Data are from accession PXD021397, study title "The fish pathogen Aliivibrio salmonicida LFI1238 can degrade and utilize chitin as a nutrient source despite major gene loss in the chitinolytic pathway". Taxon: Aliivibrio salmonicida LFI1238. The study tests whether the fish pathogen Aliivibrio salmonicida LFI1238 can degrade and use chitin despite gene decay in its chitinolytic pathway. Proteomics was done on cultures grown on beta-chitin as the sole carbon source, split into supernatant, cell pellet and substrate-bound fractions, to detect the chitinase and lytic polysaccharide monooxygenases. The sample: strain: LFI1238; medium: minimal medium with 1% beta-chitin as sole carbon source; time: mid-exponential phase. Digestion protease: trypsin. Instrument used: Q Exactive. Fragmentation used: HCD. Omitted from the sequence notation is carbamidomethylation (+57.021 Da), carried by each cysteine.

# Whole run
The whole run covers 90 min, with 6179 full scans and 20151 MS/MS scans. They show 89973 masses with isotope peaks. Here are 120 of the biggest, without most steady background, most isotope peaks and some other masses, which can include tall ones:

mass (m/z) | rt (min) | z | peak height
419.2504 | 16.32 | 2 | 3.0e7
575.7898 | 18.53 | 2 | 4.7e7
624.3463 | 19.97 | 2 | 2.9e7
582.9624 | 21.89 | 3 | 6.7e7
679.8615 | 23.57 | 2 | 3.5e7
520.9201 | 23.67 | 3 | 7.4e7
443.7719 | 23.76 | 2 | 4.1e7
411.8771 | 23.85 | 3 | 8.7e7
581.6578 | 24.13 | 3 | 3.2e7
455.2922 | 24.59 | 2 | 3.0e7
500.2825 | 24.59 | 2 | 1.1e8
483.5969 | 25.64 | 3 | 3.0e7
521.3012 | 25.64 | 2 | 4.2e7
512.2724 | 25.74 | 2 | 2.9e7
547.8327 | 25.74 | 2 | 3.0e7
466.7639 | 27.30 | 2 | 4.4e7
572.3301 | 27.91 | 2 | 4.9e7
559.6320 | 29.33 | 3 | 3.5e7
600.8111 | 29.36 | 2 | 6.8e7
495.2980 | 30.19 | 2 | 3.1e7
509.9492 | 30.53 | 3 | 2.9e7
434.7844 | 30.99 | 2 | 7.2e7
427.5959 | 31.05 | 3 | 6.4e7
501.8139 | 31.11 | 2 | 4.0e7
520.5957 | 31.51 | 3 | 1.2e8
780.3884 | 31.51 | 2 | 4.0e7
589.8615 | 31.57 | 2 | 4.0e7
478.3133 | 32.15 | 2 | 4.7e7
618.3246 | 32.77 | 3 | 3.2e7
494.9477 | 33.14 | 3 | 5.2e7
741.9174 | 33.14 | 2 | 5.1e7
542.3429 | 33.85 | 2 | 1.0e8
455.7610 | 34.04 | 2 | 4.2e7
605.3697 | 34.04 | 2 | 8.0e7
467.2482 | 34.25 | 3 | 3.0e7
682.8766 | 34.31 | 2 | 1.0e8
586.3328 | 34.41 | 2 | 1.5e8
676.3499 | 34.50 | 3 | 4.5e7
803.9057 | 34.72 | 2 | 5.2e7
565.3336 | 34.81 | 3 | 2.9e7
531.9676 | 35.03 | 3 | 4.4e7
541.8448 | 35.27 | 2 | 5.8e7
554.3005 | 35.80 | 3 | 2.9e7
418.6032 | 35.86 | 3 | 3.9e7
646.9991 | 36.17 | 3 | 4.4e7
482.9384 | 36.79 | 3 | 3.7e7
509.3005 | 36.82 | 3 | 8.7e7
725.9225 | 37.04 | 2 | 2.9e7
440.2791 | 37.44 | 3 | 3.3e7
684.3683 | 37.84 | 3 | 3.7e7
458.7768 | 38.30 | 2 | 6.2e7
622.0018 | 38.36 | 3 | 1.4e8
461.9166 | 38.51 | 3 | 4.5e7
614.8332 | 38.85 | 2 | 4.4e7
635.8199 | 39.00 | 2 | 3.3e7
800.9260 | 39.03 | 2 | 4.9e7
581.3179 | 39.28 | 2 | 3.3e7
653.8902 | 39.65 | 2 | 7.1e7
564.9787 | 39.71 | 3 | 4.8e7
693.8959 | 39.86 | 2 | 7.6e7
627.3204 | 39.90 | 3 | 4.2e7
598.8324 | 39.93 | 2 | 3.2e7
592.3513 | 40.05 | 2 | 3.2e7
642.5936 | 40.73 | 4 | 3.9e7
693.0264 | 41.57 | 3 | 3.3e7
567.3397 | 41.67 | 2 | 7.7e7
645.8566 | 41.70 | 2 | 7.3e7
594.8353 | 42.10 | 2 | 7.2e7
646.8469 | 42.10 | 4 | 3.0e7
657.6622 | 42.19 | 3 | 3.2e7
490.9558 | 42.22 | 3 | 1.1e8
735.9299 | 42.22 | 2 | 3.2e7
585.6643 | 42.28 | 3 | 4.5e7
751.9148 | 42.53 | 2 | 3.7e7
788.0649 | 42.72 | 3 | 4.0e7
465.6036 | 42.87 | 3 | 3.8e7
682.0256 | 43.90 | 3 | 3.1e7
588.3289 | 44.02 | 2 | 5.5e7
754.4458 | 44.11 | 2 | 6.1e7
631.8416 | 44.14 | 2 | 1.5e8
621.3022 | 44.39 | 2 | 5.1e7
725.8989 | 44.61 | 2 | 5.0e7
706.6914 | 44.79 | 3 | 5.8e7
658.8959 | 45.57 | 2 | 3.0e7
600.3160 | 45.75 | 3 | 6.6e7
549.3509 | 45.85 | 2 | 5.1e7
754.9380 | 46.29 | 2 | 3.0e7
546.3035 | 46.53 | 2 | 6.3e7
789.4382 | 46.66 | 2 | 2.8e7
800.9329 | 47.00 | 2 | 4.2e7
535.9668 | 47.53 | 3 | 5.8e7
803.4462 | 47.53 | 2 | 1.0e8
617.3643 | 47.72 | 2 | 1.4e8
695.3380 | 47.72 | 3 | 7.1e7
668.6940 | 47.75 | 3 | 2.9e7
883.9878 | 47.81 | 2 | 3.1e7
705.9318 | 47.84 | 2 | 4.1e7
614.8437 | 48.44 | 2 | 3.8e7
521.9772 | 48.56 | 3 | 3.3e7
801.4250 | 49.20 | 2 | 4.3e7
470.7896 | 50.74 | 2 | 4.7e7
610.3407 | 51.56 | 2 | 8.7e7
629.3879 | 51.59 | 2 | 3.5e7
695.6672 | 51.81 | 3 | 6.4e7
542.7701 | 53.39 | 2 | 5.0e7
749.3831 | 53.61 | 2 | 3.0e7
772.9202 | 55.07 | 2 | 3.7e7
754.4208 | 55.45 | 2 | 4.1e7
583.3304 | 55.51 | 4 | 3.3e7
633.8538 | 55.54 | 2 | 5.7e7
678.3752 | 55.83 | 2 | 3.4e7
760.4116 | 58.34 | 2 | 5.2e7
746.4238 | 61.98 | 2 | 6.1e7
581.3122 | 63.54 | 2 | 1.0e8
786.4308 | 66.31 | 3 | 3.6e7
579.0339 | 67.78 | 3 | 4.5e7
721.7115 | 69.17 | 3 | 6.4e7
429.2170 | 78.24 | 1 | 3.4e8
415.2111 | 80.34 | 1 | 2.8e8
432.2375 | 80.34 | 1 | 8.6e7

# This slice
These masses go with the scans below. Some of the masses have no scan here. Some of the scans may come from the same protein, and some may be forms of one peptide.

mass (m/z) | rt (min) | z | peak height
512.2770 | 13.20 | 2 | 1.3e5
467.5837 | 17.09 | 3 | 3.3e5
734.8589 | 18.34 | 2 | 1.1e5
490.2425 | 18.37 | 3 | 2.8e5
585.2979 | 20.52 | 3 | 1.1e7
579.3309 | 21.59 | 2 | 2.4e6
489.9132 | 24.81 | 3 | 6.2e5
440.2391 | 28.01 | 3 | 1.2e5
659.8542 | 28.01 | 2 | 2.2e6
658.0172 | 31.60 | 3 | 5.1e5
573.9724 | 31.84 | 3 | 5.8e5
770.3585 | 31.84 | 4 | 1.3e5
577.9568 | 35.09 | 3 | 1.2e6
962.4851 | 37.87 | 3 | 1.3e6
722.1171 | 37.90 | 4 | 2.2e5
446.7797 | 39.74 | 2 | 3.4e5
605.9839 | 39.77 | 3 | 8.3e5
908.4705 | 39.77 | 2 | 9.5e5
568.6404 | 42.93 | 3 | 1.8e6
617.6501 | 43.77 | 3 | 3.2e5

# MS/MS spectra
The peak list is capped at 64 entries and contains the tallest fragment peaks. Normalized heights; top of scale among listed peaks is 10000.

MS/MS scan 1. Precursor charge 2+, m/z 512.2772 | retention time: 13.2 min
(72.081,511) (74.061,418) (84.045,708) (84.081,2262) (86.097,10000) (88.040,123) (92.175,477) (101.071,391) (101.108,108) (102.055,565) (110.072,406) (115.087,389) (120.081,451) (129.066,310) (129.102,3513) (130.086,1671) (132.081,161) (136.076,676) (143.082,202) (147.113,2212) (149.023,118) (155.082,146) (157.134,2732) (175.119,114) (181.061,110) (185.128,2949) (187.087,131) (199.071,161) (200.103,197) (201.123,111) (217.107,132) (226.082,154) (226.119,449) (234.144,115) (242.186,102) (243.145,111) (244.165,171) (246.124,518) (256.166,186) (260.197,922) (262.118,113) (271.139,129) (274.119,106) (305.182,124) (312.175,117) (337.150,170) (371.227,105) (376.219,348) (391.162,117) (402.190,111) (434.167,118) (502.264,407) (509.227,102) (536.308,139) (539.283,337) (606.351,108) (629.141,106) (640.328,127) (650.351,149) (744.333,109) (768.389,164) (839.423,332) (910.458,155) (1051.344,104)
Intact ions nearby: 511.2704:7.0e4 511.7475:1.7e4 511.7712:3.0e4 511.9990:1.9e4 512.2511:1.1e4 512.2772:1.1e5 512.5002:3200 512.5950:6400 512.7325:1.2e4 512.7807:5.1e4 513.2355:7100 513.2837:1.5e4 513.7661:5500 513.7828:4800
Candidate: IAAGATYAASK
ID confidence: 0.99
From: Pyridoxine 5'-phosphate synthase (pdxJ, B6EKM6)
Explained peaks: 74.061 -> T immonium | 84.081 -> K-NH3 immonium | 86.097 -> L/I immonium | 101.071 -> internal AG-CO | 101.108 -> K immonium | 115.087 -> internal AA-CO | 129.066 -> internal AG | 129.102 -> y1-H2O | 130.086 -> y1-NH3 | 136.076 -> Y immonium | 143.082 -> internal AA | 147.113 -> y1 | 157.134 -> a2 | 185.128 -> b2 | 200.103 -> internal AAG | 234.144 -> y2 | 256.166 -> b3 | 271.139 -> internal AAGA | 305.182 -> y3 | 376.219 -> y4 | 539.283 -> y5 | 640.328 -> y6 | 768.389 -> y8 | 839.423 -> y9 | 910.458 -> y10

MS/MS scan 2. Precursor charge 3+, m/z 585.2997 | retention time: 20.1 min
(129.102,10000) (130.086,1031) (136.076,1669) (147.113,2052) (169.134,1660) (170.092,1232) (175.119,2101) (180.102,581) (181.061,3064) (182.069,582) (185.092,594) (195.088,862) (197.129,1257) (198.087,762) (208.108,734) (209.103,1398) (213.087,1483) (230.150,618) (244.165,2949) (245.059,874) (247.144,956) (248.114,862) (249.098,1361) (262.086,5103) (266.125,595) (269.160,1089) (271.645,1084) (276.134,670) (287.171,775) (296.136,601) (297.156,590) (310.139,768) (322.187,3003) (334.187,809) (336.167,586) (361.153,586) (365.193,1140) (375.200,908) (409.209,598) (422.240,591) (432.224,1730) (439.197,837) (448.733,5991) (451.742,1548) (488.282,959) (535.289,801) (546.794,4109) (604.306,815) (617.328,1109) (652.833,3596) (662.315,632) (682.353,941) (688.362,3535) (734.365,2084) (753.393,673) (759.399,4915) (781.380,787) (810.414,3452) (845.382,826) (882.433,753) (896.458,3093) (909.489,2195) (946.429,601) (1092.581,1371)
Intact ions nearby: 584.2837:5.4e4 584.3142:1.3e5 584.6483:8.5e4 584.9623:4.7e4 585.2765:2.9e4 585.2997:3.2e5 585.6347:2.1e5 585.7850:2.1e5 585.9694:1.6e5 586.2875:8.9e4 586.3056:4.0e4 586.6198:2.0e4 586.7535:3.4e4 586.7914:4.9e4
Candidate: GTKYPDPVHAAEIAER
ID confidence: 0.99
From: Pyridoxine 5'-phosphate synthase (pdxJ, B6EKM6)
Explained peaks: 136.076 -> Y immonium | 175.119 -> y1 | 269.160 -> b3-H2O | 287.171 -> b3 | 310.139 -> internal PDP | 334.187 -> internal PVH | 375.200 -> y3 | 409.209 -> internal PDPV | 432.224 -> b4-H2O | 448.733 -> y8++ | 488.282 -> y4 | 546.794 -> y10++ | 604.306 -> y11++ | 617.328 -> y5 | 652.833 -> y12++ | 662.315 -> b6 | 688.362 -> y6 | 734.365 -> y13++ | 759.399 -> y7 | 781.380 -> b15-H2O++ | 896.458 -> y8 | 1092.581 -> y10

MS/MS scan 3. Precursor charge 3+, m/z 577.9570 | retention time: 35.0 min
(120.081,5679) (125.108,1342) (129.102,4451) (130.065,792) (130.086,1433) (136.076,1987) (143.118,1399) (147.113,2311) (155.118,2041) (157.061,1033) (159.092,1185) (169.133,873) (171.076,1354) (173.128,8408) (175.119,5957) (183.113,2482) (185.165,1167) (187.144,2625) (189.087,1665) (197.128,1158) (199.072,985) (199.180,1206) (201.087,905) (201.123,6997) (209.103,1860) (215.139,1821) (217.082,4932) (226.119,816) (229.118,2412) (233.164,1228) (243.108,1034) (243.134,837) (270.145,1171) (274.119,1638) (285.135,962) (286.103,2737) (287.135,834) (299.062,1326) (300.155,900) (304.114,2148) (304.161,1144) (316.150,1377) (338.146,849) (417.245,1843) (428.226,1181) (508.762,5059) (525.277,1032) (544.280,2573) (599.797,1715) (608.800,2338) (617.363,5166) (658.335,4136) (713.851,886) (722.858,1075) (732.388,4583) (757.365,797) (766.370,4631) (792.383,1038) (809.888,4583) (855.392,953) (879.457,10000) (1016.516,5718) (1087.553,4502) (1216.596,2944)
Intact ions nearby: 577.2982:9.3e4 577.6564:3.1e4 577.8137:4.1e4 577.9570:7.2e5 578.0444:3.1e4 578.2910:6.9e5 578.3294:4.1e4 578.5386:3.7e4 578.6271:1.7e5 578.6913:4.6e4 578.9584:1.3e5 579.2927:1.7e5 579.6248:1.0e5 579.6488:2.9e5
Candidate: LSSEVEAHFDSILER
ID confidence: 0.99
From: Outer membrane protein A (VSAL_I1819, B6ENL3)
Explained peaks: 120.081 -> F immonium | 173.128 -> a2 | 175.119 -> y1 | 183.113 -> b2-H2O | 189.087 -> internal SE-CO | 199.072 -> internal SE-H2O | 201.087 -> internal EA | 201.123 -> b2 | 209.103 -> internal AH | 215.139 -> internal LE-CO | 217.082 -> internal SE | 229.118 -> internal EV | 243.134 -> internal LE | 270.145 -> b3-H2O | 285.135 -> internal HF | 286.103 -> internal SSE-H2O | 287.135 -> y2-NH3 | 300.155 -> internal VEA | 304.114 -> internal SSE | 304.161 -> y2 | 316.150 -> internal SEV | 338.146 -> internal EAH | 417.245 -> y3 | 508.762 -> y8++ | 544.280 -> y9++ | 599.797 -> y10-H2O++ | 608.800 -> y10++ | 617.363 -> y5 | 658.335 -> y11++ | 713.851 -> y12-H2O++ | 722.858 -> y12++ | 732.388 -> y6 | 757.365 -> y13-H2O++ | 766.370 -> y13++ | 809.888 -> y14++ | 879.457 -> y7 | 1016.516 -> y8 | 1087.553 -> y9 | 1216.596 -> y10

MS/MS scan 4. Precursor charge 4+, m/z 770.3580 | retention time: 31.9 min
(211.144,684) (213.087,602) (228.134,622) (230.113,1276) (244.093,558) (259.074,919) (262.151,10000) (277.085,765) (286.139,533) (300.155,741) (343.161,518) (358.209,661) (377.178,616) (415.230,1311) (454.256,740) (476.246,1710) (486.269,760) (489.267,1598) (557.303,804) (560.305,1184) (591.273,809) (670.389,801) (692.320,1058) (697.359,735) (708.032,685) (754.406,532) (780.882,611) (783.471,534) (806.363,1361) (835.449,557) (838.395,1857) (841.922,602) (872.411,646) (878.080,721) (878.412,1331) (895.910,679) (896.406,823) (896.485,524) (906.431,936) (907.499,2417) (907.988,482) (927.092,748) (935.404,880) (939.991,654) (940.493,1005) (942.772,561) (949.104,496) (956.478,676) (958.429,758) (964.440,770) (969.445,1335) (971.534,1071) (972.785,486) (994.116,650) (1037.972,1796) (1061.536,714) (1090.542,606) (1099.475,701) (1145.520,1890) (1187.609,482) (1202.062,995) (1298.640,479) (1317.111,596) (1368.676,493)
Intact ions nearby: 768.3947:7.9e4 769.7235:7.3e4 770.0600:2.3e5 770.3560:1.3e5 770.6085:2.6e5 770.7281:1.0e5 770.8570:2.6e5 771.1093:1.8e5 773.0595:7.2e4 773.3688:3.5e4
Candidate: VAEM[Oxidation]TQLSQHFDDRLNELENTDVDSR
ID confidence: 0.99
From: Membrane protein (VSAL_I2282, B6EJB2)
Explained peaks: 228.134 -> internal LN | 230.113 -> y4-NH3++ | 244.093 -> internal NE | 259.074 -> internal EM[Oxidation]-H2O | 262.151 -> y2 | 277.085 -> internal EM[Oxidation] | 300.155 -> b3 | 377.178 -> y3 | 476.246 -> y4 | 591.273 -> y5 | 692.320 -> y6 | 780.882 -> y13++ | 806.363 -> y7 | 838.395 -> y14++ | 878.080 -> y22+++ | 878.412 -> y22+++ 13C | 895.910 -> y15++ | 896.406 -> y15++ 13C | 927.092 -> y23+++ | 935.404 -> y8 | 969.445 -> y16++ | 1037.972 -> y17++ | 1145.520 -> y19++ | 1202.062 -> y20++

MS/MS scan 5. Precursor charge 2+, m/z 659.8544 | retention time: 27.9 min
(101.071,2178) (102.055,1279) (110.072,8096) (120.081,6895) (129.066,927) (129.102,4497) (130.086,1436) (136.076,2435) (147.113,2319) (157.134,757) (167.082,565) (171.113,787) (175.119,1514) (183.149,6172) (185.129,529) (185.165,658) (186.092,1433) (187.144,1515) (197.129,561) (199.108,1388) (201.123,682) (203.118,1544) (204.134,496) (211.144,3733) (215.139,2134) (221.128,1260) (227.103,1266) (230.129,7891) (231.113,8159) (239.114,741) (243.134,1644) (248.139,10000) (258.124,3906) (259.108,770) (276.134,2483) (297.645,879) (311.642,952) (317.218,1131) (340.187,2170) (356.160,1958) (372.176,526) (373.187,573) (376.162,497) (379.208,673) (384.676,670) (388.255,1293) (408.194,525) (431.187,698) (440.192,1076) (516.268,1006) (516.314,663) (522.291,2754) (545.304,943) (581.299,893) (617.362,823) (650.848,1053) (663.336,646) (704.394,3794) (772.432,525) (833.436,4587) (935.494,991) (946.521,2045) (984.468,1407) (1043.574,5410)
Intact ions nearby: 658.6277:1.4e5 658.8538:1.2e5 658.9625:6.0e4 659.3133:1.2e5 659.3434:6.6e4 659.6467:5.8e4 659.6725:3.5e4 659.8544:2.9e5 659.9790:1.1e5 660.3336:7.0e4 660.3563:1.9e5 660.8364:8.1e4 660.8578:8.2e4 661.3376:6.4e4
Candidate: QFPLESTQAGLK
ID confidence: 0.99
From: TIGR02647 family protein (VSAL_I1005, B6EIP6)
Explained peaks: 101.071 -> a1 | 102.055 -> E immonium | 120.081 -> F immonium | 129.066 -> internal AG | 129.102 -> y1-H2O | 130.086 -> y1-NH3 | 147.113 -> y1 | 171.113 -> internal GL | 183.149 -> internal PL-CO | 211.144 -> internal PL | 215.139 -> internal LE-CO | 243.134 -> internal LE | 248.139 -> a2 | 258.124 -> b2-H2O | 259.108 -> b2-NH3 | 276.134 -> b2 | 317.218 -> y3 | 340.187 -> internal PLE | 356.160 -> b3-NH3 | 373.187 -> b3 | 388.255 -> y4 | 516.314 -> y5 | 522.291 -> y10++ | 617.362 -> y6 | 650.848 -> prec-H2O++ | 704.394 -> y7 | 833.436 -> y8 | 946.521 -> y9 | 1043.574 -> y10
Likely co-fragmented peptide: HTM[Oxidation]VHEQISSFFHGFR, 3+, precursor 659.31. Ions: 175.119 -> y1 | 239.114 -> b2 | 379.208 -> y3 | 516.268 -> y4 | 663.336 -> y5 | 984.468 -> y8

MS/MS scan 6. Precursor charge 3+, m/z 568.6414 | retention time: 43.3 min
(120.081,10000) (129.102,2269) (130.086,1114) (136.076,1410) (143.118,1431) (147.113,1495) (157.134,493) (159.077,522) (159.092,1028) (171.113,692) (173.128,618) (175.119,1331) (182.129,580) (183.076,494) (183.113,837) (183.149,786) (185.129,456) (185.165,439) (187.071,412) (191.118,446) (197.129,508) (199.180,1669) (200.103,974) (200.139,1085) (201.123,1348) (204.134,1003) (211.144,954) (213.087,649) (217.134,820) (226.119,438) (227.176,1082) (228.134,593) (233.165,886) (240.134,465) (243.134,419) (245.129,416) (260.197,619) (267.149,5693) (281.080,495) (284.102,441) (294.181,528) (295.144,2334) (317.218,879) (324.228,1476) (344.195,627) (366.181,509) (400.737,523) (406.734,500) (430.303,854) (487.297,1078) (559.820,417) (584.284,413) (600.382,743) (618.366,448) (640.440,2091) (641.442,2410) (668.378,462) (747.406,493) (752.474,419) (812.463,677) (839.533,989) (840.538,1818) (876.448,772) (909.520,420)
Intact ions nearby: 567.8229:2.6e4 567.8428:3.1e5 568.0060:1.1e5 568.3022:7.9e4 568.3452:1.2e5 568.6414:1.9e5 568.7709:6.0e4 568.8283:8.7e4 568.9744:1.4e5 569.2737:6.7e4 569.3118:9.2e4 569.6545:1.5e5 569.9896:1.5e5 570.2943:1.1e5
Candidate: PFNKDIIEEMNLLK
ID confidence: 0.90
From: TIGR02647 family protein (VSAL_I1005, B6EIP6)
Explained peaks: 120.081 -> F immonium | 129.102 -> y1-H2O | 130.086 -> y1-NH3 | 147.113 -> y1 | 217.134 -> a2 | 245.129 -> b2 | 260.197 -> y2 | 584.284 -> b5-H2O | 618.366 -> y5 | 747.406 -> y6 | 876.448 -> y7

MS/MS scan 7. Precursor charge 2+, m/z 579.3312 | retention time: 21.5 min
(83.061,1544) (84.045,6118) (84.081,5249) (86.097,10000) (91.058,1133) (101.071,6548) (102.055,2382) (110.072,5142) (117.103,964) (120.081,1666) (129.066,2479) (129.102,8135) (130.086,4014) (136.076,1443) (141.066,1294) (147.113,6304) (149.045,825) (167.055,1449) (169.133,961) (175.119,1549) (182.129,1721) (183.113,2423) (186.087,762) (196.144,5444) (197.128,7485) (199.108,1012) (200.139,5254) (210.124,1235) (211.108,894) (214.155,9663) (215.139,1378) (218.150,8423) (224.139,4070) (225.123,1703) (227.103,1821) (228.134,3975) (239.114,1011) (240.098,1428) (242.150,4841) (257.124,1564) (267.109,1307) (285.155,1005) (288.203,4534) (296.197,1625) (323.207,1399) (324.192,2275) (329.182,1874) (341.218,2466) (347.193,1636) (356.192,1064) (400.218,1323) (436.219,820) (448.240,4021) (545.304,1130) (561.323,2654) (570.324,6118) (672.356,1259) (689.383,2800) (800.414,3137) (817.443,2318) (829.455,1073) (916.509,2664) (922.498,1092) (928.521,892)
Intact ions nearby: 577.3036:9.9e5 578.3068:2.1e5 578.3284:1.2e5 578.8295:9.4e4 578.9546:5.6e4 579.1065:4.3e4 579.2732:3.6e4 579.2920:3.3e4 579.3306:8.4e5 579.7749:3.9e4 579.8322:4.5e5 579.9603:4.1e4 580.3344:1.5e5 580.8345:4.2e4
Candidate: QLVQQLTEAK
ID confidence: 0.99
From: Membrane protein (VSAL_I2282, B6EJB2)
Explained peaks: 84.045 -> E-H2O immonium | 84.081 -> K-NH3 immonium | 86.097 -> L/I immonium | 101.071 -> a1 | 102.055 -> E immonium | 129.102 -> y1-H2O | 130.086 -> y1-NH3 | 147.113 -> y1 | 197.128 -> internal LT-H2O | 200.139 -> y2-H2O | 214.155 -> a2 | 215.139 -> internal LT | 218.150 -> y2 | 224.139 -> b2-H2O | 225.123 -> b2-NH3 | 228.134 -> internal VQ | 242.150 -> b2 | 257.124 -> internal QQ | 323.207 -> b3-H2O | 324.192 -> b3-NH3 | 329.182 -> y3-H2O | 341.218 -> b3 | 347.193 -> y3 | 356.192 -> internal VQQ | 400.218 -> y7-H2O++ | 448.240 -> y4 | 561.323 -> y5 | 570.324 -> prec-H2O++ | 672.356 -> y6-NH3 | 689.383 -> y6 | 800.414 -> y7-NH3 | 817.443 -> y7 | 916.509 -> y8 | 922.498 -> b8-H2O

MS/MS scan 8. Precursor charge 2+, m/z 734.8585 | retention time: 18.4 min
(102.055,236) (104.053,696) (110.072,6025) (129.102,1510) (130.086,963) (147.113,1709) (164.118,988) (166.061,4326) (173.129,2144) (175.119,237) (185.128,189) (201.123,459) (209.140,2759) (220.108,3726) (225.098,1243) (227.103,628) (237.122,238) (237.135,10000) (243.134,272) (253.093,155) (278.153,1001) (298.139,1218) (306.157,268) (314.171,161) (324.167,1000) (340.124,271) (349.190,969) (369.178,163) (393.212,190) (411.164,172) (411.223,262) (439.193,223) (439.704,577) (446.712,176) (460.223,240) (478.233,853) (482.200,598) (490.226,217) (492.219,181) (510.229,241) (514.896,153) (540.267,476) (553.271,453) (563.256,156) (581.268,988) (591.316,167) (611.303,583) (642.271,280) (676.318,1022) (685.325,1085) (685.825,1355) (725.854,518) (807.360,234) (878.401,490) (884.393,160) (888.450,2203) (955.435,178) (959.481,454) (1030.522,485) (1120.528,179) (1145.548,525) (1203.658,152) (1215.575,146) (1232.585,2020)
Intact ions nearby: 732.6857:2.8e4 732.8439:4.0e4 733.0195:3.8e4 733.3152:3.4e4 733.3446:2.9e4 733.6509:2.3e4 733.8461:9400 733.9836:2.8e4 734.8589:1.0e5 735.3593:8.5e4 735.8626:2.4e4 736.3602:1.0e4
Candidate: VHSDAAPEAIEAMK
ID confidence: 0.99
From: TIGR02647 family protein (VSAL_I1005, B6EIP6)
Explained peaks: 102.055 -> E immonium | 104.053 -> M immonium | 110.072 -> H immonium | 129.102 -> y1-H2O | 130.086 -> y1-NH3 | 147.113 -> y1 | 185.128 -> internal AI | 209.140 -> a2 | 225.098 -> internal HS | 227.103 -> internal PE | 237.135 -> b2 | 243.134 -> internal IE | 278.153 -> y2 | 298.139 -> internal APE | 306.157 -> b3-H2O | 314.171 -> internal EAI | 324.167 -> b3 | 340.124 -> internal HSD | 349.190 -> y3 | 369.178 -> internal AAPE | 411.164 -> internal HSDA | 411.223 -> internal PEAI | 439.193 -> b4 | 439.704 -> b9++ | 460.223 -> y4-H2O | 478.233 -> y4 | 492.219 -> b5-H2O | 510.229 -> b5 | 540.267 -> internal PEAIE | 553.271 -> a6 | 563.256 -> b6-H2O | 581.268 -> b6 | 591.316 -> y5 | 611.303 -> internal PEAIEA | 676.318 -> y13-H2O++ | 685.325 -> y13++ | 685.825 -> y13++ 13C | 725.854 -> prec-H2O++ | 807.360 -> b8 | 878.401 -> b9 | 888.450 -> y8 | 959.481 -> y9 | 1030.522 -> y10 | 1120.528 -> b11 | 1145.548 -> y11 | 1232.585 -> y12

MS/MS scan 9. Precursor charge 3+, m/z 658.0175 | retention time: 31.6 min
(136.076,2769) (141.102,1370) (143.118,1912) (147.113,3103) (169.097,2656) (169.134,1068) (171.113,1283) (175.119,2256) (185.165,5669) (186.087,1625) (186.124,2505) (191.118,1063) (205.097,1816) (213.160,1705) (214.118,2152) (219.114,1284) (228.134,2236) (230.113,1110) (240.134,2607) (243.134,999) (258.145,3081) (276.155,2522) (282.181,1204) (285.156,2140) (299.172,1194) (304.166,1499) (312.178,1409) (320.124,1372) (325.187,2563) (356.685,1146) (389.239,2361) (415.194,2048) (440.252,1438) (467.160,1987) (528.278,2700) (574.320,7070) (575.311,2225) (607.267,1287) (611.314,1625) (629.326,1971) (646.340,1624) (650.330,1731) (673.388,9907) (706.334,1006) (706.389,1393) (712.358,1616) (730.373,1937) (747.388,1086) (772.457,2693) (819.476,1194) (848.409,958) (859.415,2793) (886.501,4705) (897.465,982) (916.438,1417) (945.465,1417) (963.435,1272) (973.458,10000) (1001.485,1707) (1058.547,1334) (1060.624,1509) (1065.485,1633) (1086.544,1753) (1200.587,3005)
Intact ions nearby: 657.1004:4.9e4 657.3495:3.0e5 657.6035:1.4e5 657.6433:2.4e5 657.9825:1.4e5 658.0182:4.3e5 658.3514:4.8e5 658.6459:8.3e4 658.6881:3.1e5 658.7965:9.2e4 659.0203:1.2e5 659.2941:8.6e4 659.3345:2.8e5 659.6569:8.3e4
Candidate: REELTTEGGLNVVGQLEK
ID confidence: 0.99
From: Pyridoxine 5'-phosphate synthase (pdxJ, B6EKM6)
Explained peaks: 143.118 -> internal GL-CO | 147.113 -> y1 | 171.113 -> internal GL | 186.087 -> internal GQ | 186.124 -> internal NV-CO | 214.118 -> internal NV | 228.134 -> internal LN | 243.134 -> internal EL | 258.145 -> y2-H2O | 276.155 -> y2 | 285.156 -> internal GLN | 299.172 -> internal GQL | 356.685 -> b6-H2O++ | 389.239 -> y3 | 415.194 -> b3 | 528.278 -> b4 | 574.320 -> y5 | 611.314 -> b5-H2O | 629.326 -> b5 | 650.330 -> b12++ | 673.388 -> y6 | 712.358 -> b6-H2O | 730.373 -> b6 | 772.457 -> y7 | 859.415 -> b7 | 886.501 -> y8 | 916.438 -> b8 | 945.465 -> a9 | 973.458 -> b9 | 1058.547 -> a10 | 1086.544 -> b10 | 1200.587 -> b11

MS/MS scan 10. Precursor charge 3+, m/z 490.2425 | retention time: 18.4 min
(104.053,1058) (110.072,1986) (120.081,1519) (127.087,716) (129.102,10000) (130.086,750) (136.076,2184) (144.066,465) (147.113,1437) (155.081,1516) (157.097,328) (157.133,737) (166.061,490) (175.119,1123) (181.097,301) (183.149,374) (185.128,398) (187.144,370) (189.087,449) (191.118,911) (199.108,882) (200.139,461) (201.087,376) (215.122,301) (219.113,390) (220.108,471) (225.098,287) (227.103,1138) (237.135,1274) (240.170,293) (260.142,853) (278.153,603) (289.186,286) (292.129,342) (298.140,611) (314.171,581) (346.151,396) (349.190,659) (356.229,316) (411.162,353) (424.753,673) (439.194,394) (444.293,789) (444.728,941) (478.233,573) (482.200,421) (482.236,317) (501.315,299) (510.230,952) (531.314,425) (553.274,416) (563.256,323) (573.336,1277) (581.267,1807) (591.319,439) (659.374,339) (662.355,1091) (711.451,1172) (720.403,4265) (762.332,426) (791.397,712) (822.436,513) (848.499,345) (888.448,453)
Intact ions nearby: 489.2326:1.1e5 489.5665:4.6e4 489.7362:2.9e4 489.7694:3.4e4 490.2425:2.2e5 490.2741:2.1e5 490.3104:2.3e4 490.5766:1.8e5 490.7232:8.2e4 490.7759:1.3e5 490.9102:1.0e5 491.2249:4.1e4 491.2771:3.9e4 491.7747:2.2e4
Same neutral mass as scan 8, at another charge and at about the same time. Shared peaks include scan 8's b5, b6, y1, y2, y3, y4, y5 and y8.
Candidate: VHSDAAPEAIEAMK
ID confidence: 0.99
From: TIGR02647 family protein (VSAL_I1005, B6EIP6)
Explained peaks: 104.053 -> M immonium | 110.072 -> H immonium | 129.102 -> y1-H2O | 130.086 -> y1-NH3 | 147.113 -> y1 | 237.135 -> b2 | 278.153 -> y2 | 298.140 -> internal APE | 314.171 -> internal EAI | 349.190 -> y3 | 411.162 -> internal HSDA | 439.194 -> b4 | 444.728 -> y8++ | 478.233 -> y4 | 482.236 -> a5 | 510.230 -> b5 | 553.274 -> a6 | 563.256 -> b6-H2O | 581.267 -> b6 | 591.319 -> y5 | 662.355 -> y6 | 791.397 -> y7 | 888.448 -> y8
Likely co-fragmented peptide: MKFEAVVR, 2+, precursor 490.27. Ions: 175.119 -> y1 | 260.142 -> b2 | 444.293 -> y4 | 573.336 -> y5 | 720.403 -> y6 | 848.499 -> y7

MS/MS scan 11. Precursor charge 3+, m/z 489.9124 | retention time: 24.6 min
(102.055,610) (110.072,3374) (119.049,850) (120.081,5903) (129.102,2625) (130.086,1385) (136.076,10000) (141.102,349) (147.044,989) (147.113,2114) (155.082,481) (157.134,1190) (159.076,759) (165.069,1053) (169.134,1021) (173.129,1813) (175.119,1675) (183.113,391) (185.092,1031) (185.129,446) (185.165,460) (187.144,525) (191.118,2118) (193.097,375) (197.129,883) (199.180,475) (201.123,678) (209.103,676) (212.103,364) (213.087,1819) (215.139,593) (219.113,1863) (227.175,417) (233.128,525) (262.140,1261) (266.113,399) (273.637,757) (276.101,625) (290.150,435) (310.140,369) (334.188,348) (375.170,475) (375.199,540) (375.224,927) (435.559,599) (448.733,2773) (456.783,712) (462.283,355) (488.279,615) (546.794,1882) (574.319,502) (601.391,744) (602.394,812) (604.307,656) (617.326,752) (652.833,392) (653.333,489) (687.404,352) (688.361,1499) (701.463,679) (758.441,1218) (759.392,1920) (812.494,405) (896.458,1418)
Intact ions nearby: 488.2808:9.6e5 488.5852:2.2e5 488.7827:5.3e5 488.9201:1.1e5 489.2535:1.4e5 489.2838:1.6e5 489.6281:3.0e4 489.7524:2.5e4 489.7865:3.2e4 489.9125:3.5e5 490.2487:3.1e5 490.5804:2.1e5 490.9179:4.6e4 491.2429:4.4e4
Against scan 2, this peptide measures about 286.16 Da lighter. The peaks in common include that scan's y4, y5, y6, y8, y8++, y10++, y11++ and y12++.
Candidate: YPDPVHAAEIAER
ID confidence: 0.99
From: Pyridoxine 5'-phosphate synthase (pdxJ, B6EKM6)
Explained peaks: 102.055 -> E immonium | 110.072 -> H immonium | 136.076 -> Y immonium | 175.119 -> y1 | 233.128 -> a2 | 310.140 -> internal PDP | 334.188 -> internal PVH | 375.199 -> y3 | 435.559 -> y12+++ | 448.733 -> y8++ | 488.279 -> y4 | 546.794 -> y10++ | 604.307 -> y11++ | 617.326 -> y5 | 652.833 -> y12++ | 653.333 -> y12++ 13C | 688.361 -> y6 | 896.458 -> y8

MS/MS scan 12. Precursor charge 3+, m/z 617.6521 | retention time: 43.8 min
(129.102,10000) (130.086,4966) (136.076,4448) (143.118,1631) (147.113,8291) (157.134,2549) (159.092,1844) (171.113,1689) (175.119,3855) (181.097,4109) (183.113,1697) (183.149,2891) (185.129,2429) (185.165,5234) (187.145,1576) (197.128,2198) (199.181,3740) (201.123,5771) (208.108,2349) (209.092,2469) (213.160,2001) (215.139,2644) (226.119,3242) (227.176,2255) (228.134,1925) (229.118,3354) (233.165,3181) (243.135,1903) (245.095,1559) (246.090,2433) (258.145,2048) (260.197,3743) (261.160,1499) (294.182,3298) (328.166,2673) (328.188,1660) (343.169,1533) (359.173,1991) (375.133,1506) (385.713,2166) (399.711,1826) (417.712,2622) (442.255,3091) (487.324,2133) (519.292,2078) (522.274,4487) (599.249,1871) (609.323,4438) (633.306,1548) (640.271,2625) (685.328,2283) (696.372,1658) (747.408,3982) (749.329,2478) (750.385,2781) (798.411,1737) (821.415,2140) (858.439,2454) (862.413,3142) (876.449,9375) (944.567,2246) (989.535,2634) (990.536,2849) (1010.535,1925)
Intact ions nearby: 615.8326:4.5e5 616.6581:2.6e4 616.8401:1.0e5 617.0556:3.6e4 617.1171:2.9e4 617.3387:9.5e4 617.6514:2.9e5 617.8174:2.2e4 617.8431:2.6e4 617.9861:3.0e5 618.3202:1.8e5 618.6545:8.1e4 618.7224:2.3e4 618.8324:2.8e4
Compared with scan 6, the neutral mass is about 147.03 Da heavier. The peaks in common include that scan's y1, y2, y6 and y7.
Candidate: M[Oxidation]PFNKDIIEEMNLLK
ID confidence: 0.99
From: TIGR02647 family protein (VSAL_I1005, B6EIP6)
Explained peaks: 129.102 -> y1-H2O | 130.086 -> y1-NH3 | 147.113 -> y1 | 181.097 -> b2-CH4SO | 187.145 -> y3++ | 245.095 -> b2 | 260.197 -> y2 | 328.166 -> b3-CH4SO | 359.173 -> internal PFN | 375.133 -> internal EMN | 487.324 -> y4 | 609.323 -> y10++ | 685.328 -> b6-CH4SO | 747.408 -> y6 | 749.329 -> b6 | 798.411 -> b7-CH4SO | 858.439 -> y7-H2O | 862.413 -> b7 | 876.449 -> y7 | 989.535 -> y8 | 990.536 -> y8 13C

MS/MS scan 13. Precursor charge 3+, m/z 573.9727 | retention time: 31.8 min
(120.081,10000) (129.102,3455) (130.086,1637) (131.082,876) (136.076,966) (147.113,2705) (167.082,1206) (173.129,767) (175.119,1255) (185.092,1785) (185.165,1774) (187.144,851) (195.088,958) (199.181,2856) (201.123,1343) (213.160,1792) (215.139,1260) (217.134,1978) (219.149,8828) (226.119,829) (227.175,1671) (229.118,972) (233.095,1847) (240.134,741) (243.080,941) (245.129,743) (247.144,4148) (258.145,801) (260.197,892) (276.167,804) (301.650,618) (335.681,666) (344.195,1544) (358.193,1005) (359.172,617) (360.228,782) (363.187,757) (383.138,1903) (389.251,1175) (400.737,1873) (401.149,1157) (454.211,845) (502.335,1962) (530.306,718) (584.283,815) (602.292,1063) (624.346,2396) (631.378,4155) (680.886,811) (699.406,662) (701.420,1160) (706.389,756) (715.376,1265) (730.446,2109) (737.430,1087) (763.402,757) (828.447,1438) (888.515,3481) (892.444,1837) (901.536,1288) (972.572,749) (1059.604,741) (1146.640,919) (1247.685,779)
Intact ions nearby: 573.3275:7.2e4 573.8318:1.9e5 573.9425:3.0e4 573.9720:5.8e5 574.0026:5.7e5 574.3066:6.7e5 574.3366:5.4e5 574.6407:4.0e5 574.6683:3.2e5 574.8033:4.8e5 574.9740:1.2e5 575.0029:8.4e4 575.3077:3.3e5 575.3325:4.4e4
Against scan 6, this peptide measures about 15.99 Da heavier. Recurring here: that scan's b2, y1 and y2. Moved by the same mass: that scan's y6 to 763.402, y7 to 892.444.
Candidate: PFNKDIIEEM[Oxidation]NLLK
ID confidence: 0.99
From: TIGR02647 family protein (VSAL_I1005, B6EIP6)
Explained peaks: 120.081 -> F immonium | 129.102 -> y1-H2O | 130.086 -> y1-NH3 | 147.113 -> y1 | 187.144 -> y3++ | 217.134 -> a2 | 245.129 -> b2 | 260.197 -> y2 | 301.650 -> b5++ | 358.193 -> b6++ | 359.172 -> b3 | 584.283 -> b5-H2O | 602.292 -> b5 | 699.406 -> y6-CH4SO | 715.376 -> b6 | 763.402 -> y6 | 828.447 -> y7-CH4SO | 892.444 -> y7
Likely co-fragmented peptide: FVLLTSSATVKPLSEK, 3+, precursor 574.00. Ions: 247.144 -> b2 | 360.228 -> b3 | 363.187 -> y3 | 701.420 -> y6 | 901.536 -> y8 | 972.572 -> y9 | 1059.604 -> y10 | 1146.640 -> y11 | 1247.685 -> y12

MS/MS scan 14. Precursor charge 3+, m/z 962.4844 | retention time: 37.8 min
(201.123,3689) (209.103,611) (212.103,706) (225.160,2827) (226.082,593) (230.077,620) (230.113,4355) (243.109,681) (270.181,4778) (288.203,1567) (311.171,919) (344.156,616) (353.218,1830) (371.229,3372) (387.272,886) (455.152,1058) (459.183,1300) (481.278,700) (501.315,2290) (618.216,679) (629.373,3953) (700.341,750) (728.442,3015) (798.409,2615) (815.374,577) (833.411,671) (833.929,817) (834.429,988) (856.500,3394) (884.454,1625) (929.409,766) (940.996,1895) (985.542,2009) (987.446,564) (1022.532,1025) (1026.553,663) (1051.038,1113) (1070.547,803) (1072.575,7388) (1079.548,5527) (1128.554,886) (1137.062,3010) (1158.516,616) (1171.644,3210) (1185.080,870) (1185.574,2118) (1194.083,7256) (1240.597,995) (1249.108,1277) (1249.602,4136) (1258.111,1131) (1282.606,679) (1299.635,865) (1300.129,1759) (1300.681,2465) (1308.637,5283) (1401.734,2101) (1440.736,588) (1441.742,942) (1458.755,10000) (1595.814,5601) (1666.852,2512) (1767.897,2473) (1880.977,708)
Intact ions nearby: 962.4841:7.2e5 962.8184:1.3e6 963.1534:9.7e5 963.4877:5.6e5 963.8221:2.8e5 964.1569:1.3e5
Candidate: GLVTQNDGGYLTAHGTEVSEQVQNVIR
ID confidence: 0.99
From: TIGR02647 family protein (VSAL_I1005, B6EIP6)
Explained peaks: 201.123 -> internal VT | 209.103 -> internal AH | 212.103 -> internal TQ-H2O | 230.077 -> internal ND | 230.113 -> internal TQ | 243.109 -> internal QN | 270.181 -> b3 | 288.203 -> y2 | 344.156 -> internal TQN | 353.218 -> b4-H2O | 371.229 -> b4 | 387.272 -> y3 | 459.183 -> internal TQND | 481.278 -> b5-H2O | 501.315 -> y4 | 629.373 -> y5 | 728.442 -> y6 | 798.409 -> y14++ | 833.929 -> y15++ | 834.429 -> y15++ 13C | 856.500 -> y7 | 884.454 -> y16++ | 940.996 -> y17++ | 985.542 -> y8 | 987.446 -> b10-H2O | 1022.532 -> y18++ | 1051.038 -> y19++ | 1070.547 -> y20-H2O++ | 1072.575 -> y9 | 1079.548 -> y20++ | 1128.554 -> y21-NH3++ | 1137.062 -> y21++ | 1171.644 -> y10 | 1185.080 -> y22-H2O++ | 1185.574 -> y22-NH3++ | 1194.083 -> y22++ | 1249.108 -> y23-H2O++ | 1249.602 -> y23-NH3++ | 1258.111 -> y23++ | 1299.635 -> b25++ | 1300.129 -> y24-NH3++ | 1300.681 -> y11 | 1308.637 -> y24++ | 1401.734 -> y12 | 1440.736 -> y13-H2O | 1441.742 -> y13-H2O 13C | 1458.755 -> y13 | 1595.814 -> y14 | 1666.852 -> y15 | 1767.897 -> y16 | 1880.977 -> y17

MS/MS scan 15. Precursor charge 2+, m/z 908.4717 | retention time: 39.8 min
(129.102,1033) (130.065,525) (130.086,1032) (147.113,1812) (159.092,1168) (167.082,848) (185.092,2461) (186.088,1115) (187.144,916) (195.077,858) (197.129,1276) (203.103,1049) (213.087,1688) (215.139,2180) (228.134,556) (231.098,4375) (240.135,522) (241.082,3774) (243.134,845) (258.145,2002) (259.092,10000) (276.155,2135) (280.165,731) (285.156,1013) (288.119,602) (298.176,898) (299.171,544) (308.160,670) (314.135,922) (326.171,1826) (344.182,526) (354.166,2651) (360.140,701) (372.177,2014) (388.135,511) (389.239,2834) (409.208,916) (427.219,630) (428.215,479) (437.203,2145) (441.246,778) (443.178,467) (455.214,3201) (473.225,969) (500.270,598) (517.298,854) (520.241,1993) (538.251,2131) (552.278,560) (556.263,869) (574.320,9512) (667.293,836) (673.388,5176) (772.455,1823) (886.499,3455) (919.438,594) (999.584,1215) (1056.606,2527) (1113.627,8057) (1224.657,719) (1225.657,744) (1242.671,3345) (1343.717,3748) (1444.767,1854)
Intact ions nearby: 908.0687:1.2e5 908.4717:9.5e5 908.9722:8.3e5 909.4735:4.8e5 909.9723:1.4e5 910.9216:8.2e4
Compared with scan 9, the neutral mass is about 156.10 Da lighter. Recurring here: that scan's y1, y2, y3, y5, y6, y7 and y8. Moved by the same mass: that scan's b3 to 259.092 (b2 here), b4 to 372.177 (b3 here), b5 to 473.225 (b4 here).
Candidate: EELTTEGGLNVVGQLEK
ID confidence: 0.99
From: Pyridoxine 5'-phosphate synthase (pdxJ, B6EKM6)
Explained peaks: 129.102 -> y1-H2O | 130.086 -> y1-NH3 | 147.113 -> y1 | 185.092 -> internal TT-H2O | 186.088 -> internal GQ | 187.144 -> internal LT-CO | 197.129 -> internal LT-H2O | 203.103 -> internal TT | 215.139 -> internal LT | 228.134 -> internal LN | 231.098 -> a2 | 241.082 -> b2-H2O | 243.134 -> internal EL | 258.145 -> y2-H2O | 259.092 -> b2 | 276.155 -> y2 | 285.156 -> internal GLN | 288.119 -> internal TEG | 299.171 -> internal GQL | 344.182 -> a3 | 354.166 -> b3-H2O | 372.177 -> b3 | 389.239 -> y3 | 428.215 -> internal GQLE | 455.214 -> b4-H2O | 473.225 -> b4 | 500.270 -> y4-NH3 | 517.298 -> y4 | 556.263 -> b5-H2O | 574.320 -> y5 | 673.388 -> y6 | 772.455 -> y7 | 886.499 -> y8 | 999.584 -> y9 | 1056.606 -> y10 | 1113.627 -> y11 | 1224.657 -> y12-H2O | 1225.657 -> y12-H2O 13C | 1242.671 -> y12 | 1343.717 -> y13 | 1444.767 -> y14

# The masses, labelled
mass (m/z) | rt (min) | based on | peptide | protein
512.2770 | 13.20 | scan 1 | IAAGATYAASK | pdxJ
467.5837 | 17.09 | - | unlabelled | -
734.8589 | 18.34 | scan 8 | VHSDAAPEAIEAMK | TIGR02647 family protein (B6EIP6)
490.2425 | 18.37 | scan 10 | VHSDAAPEAIEAMK | TIGR02647 family protein (B6EIP6)
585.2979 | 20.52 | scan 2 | GTKYPDPVHAAEIAER | pdxJ
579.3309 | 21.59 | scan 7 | QLVQQLTEAK | Membrane protein (B6EJB2)
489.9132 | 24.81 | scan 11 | YPDPVHAAEIAER | pdxJ
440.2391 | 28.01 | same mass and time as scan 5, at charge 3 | QFPLESTQAGLK | TIGR02647 family protein (B6EIP6)
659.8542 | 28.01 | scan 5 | QFPLESTQAGLK | TIGR02647 family protein (B6EIP6)
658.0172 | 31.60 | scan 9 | REELTTEGGLNVVGQLEK | pdxJ
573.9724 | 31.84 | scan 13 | PFNKDIIEEM[Oxidation]NLLK | TIGR02647 family protein (B6EIP6)
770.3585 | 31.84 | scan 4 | VAEM[Oxidation]TQLSQHFDDRLNELENTDVDSR | Membrane protein (B6EJB2)
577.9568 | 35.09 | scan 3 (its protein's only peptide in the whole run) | LSSEVEAHFDSILER | Outer membrane protein A (B6ENL3) (rests on one peptide)
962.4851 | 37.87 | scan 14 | GLVTQNDGGYLTAHGTEVSEQVQNVIR | TIGR02647 family protein (B6EIP6)
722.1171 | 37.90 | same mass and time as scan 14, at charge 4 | GLVTQNDGGYLTAHGTEVSEQVQNVIR | TIGR02647 family protein (B6EIP6)
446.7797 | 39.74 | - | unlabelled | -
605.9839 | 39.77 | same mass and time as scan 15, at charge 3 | EELTTEGGLNVVGQLEK | pdxJ
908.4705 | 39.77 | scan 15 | EELTTEGGLNVVGQLEK | pdxJ
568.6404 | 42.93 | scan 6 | PFNKDIIEEMNLLK | TIGR02647 family protein (B6EIP6)
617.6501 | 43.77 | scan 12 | M[Oxidation]PFNKDIIEEMNLLK | TIGR02647 family protein (B6EIP6)

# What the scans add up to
- Scans 1, 2, 9, 11 and 15: 5 peptides of Pyridoxine 5'-phosphate synthase (pdxJ, B6EKM6). These scans cover residues 21-36, 98-115 and 175-185 of its 243 residues.
- Scans 4 and 7: 2 peptides of Membrane protein (VSAL_I2282, B6EJB2). These scans cover residues 33-42 and 73-98 of its 153 residues.
- Scans 5, 6, 8, 10, 12, 13 and 14: 5 peptides of TIGR02647 family protein (VSAL_I1005, B6EIP6). These scans cover residues 1-41 and 47-73 of its 76 residues.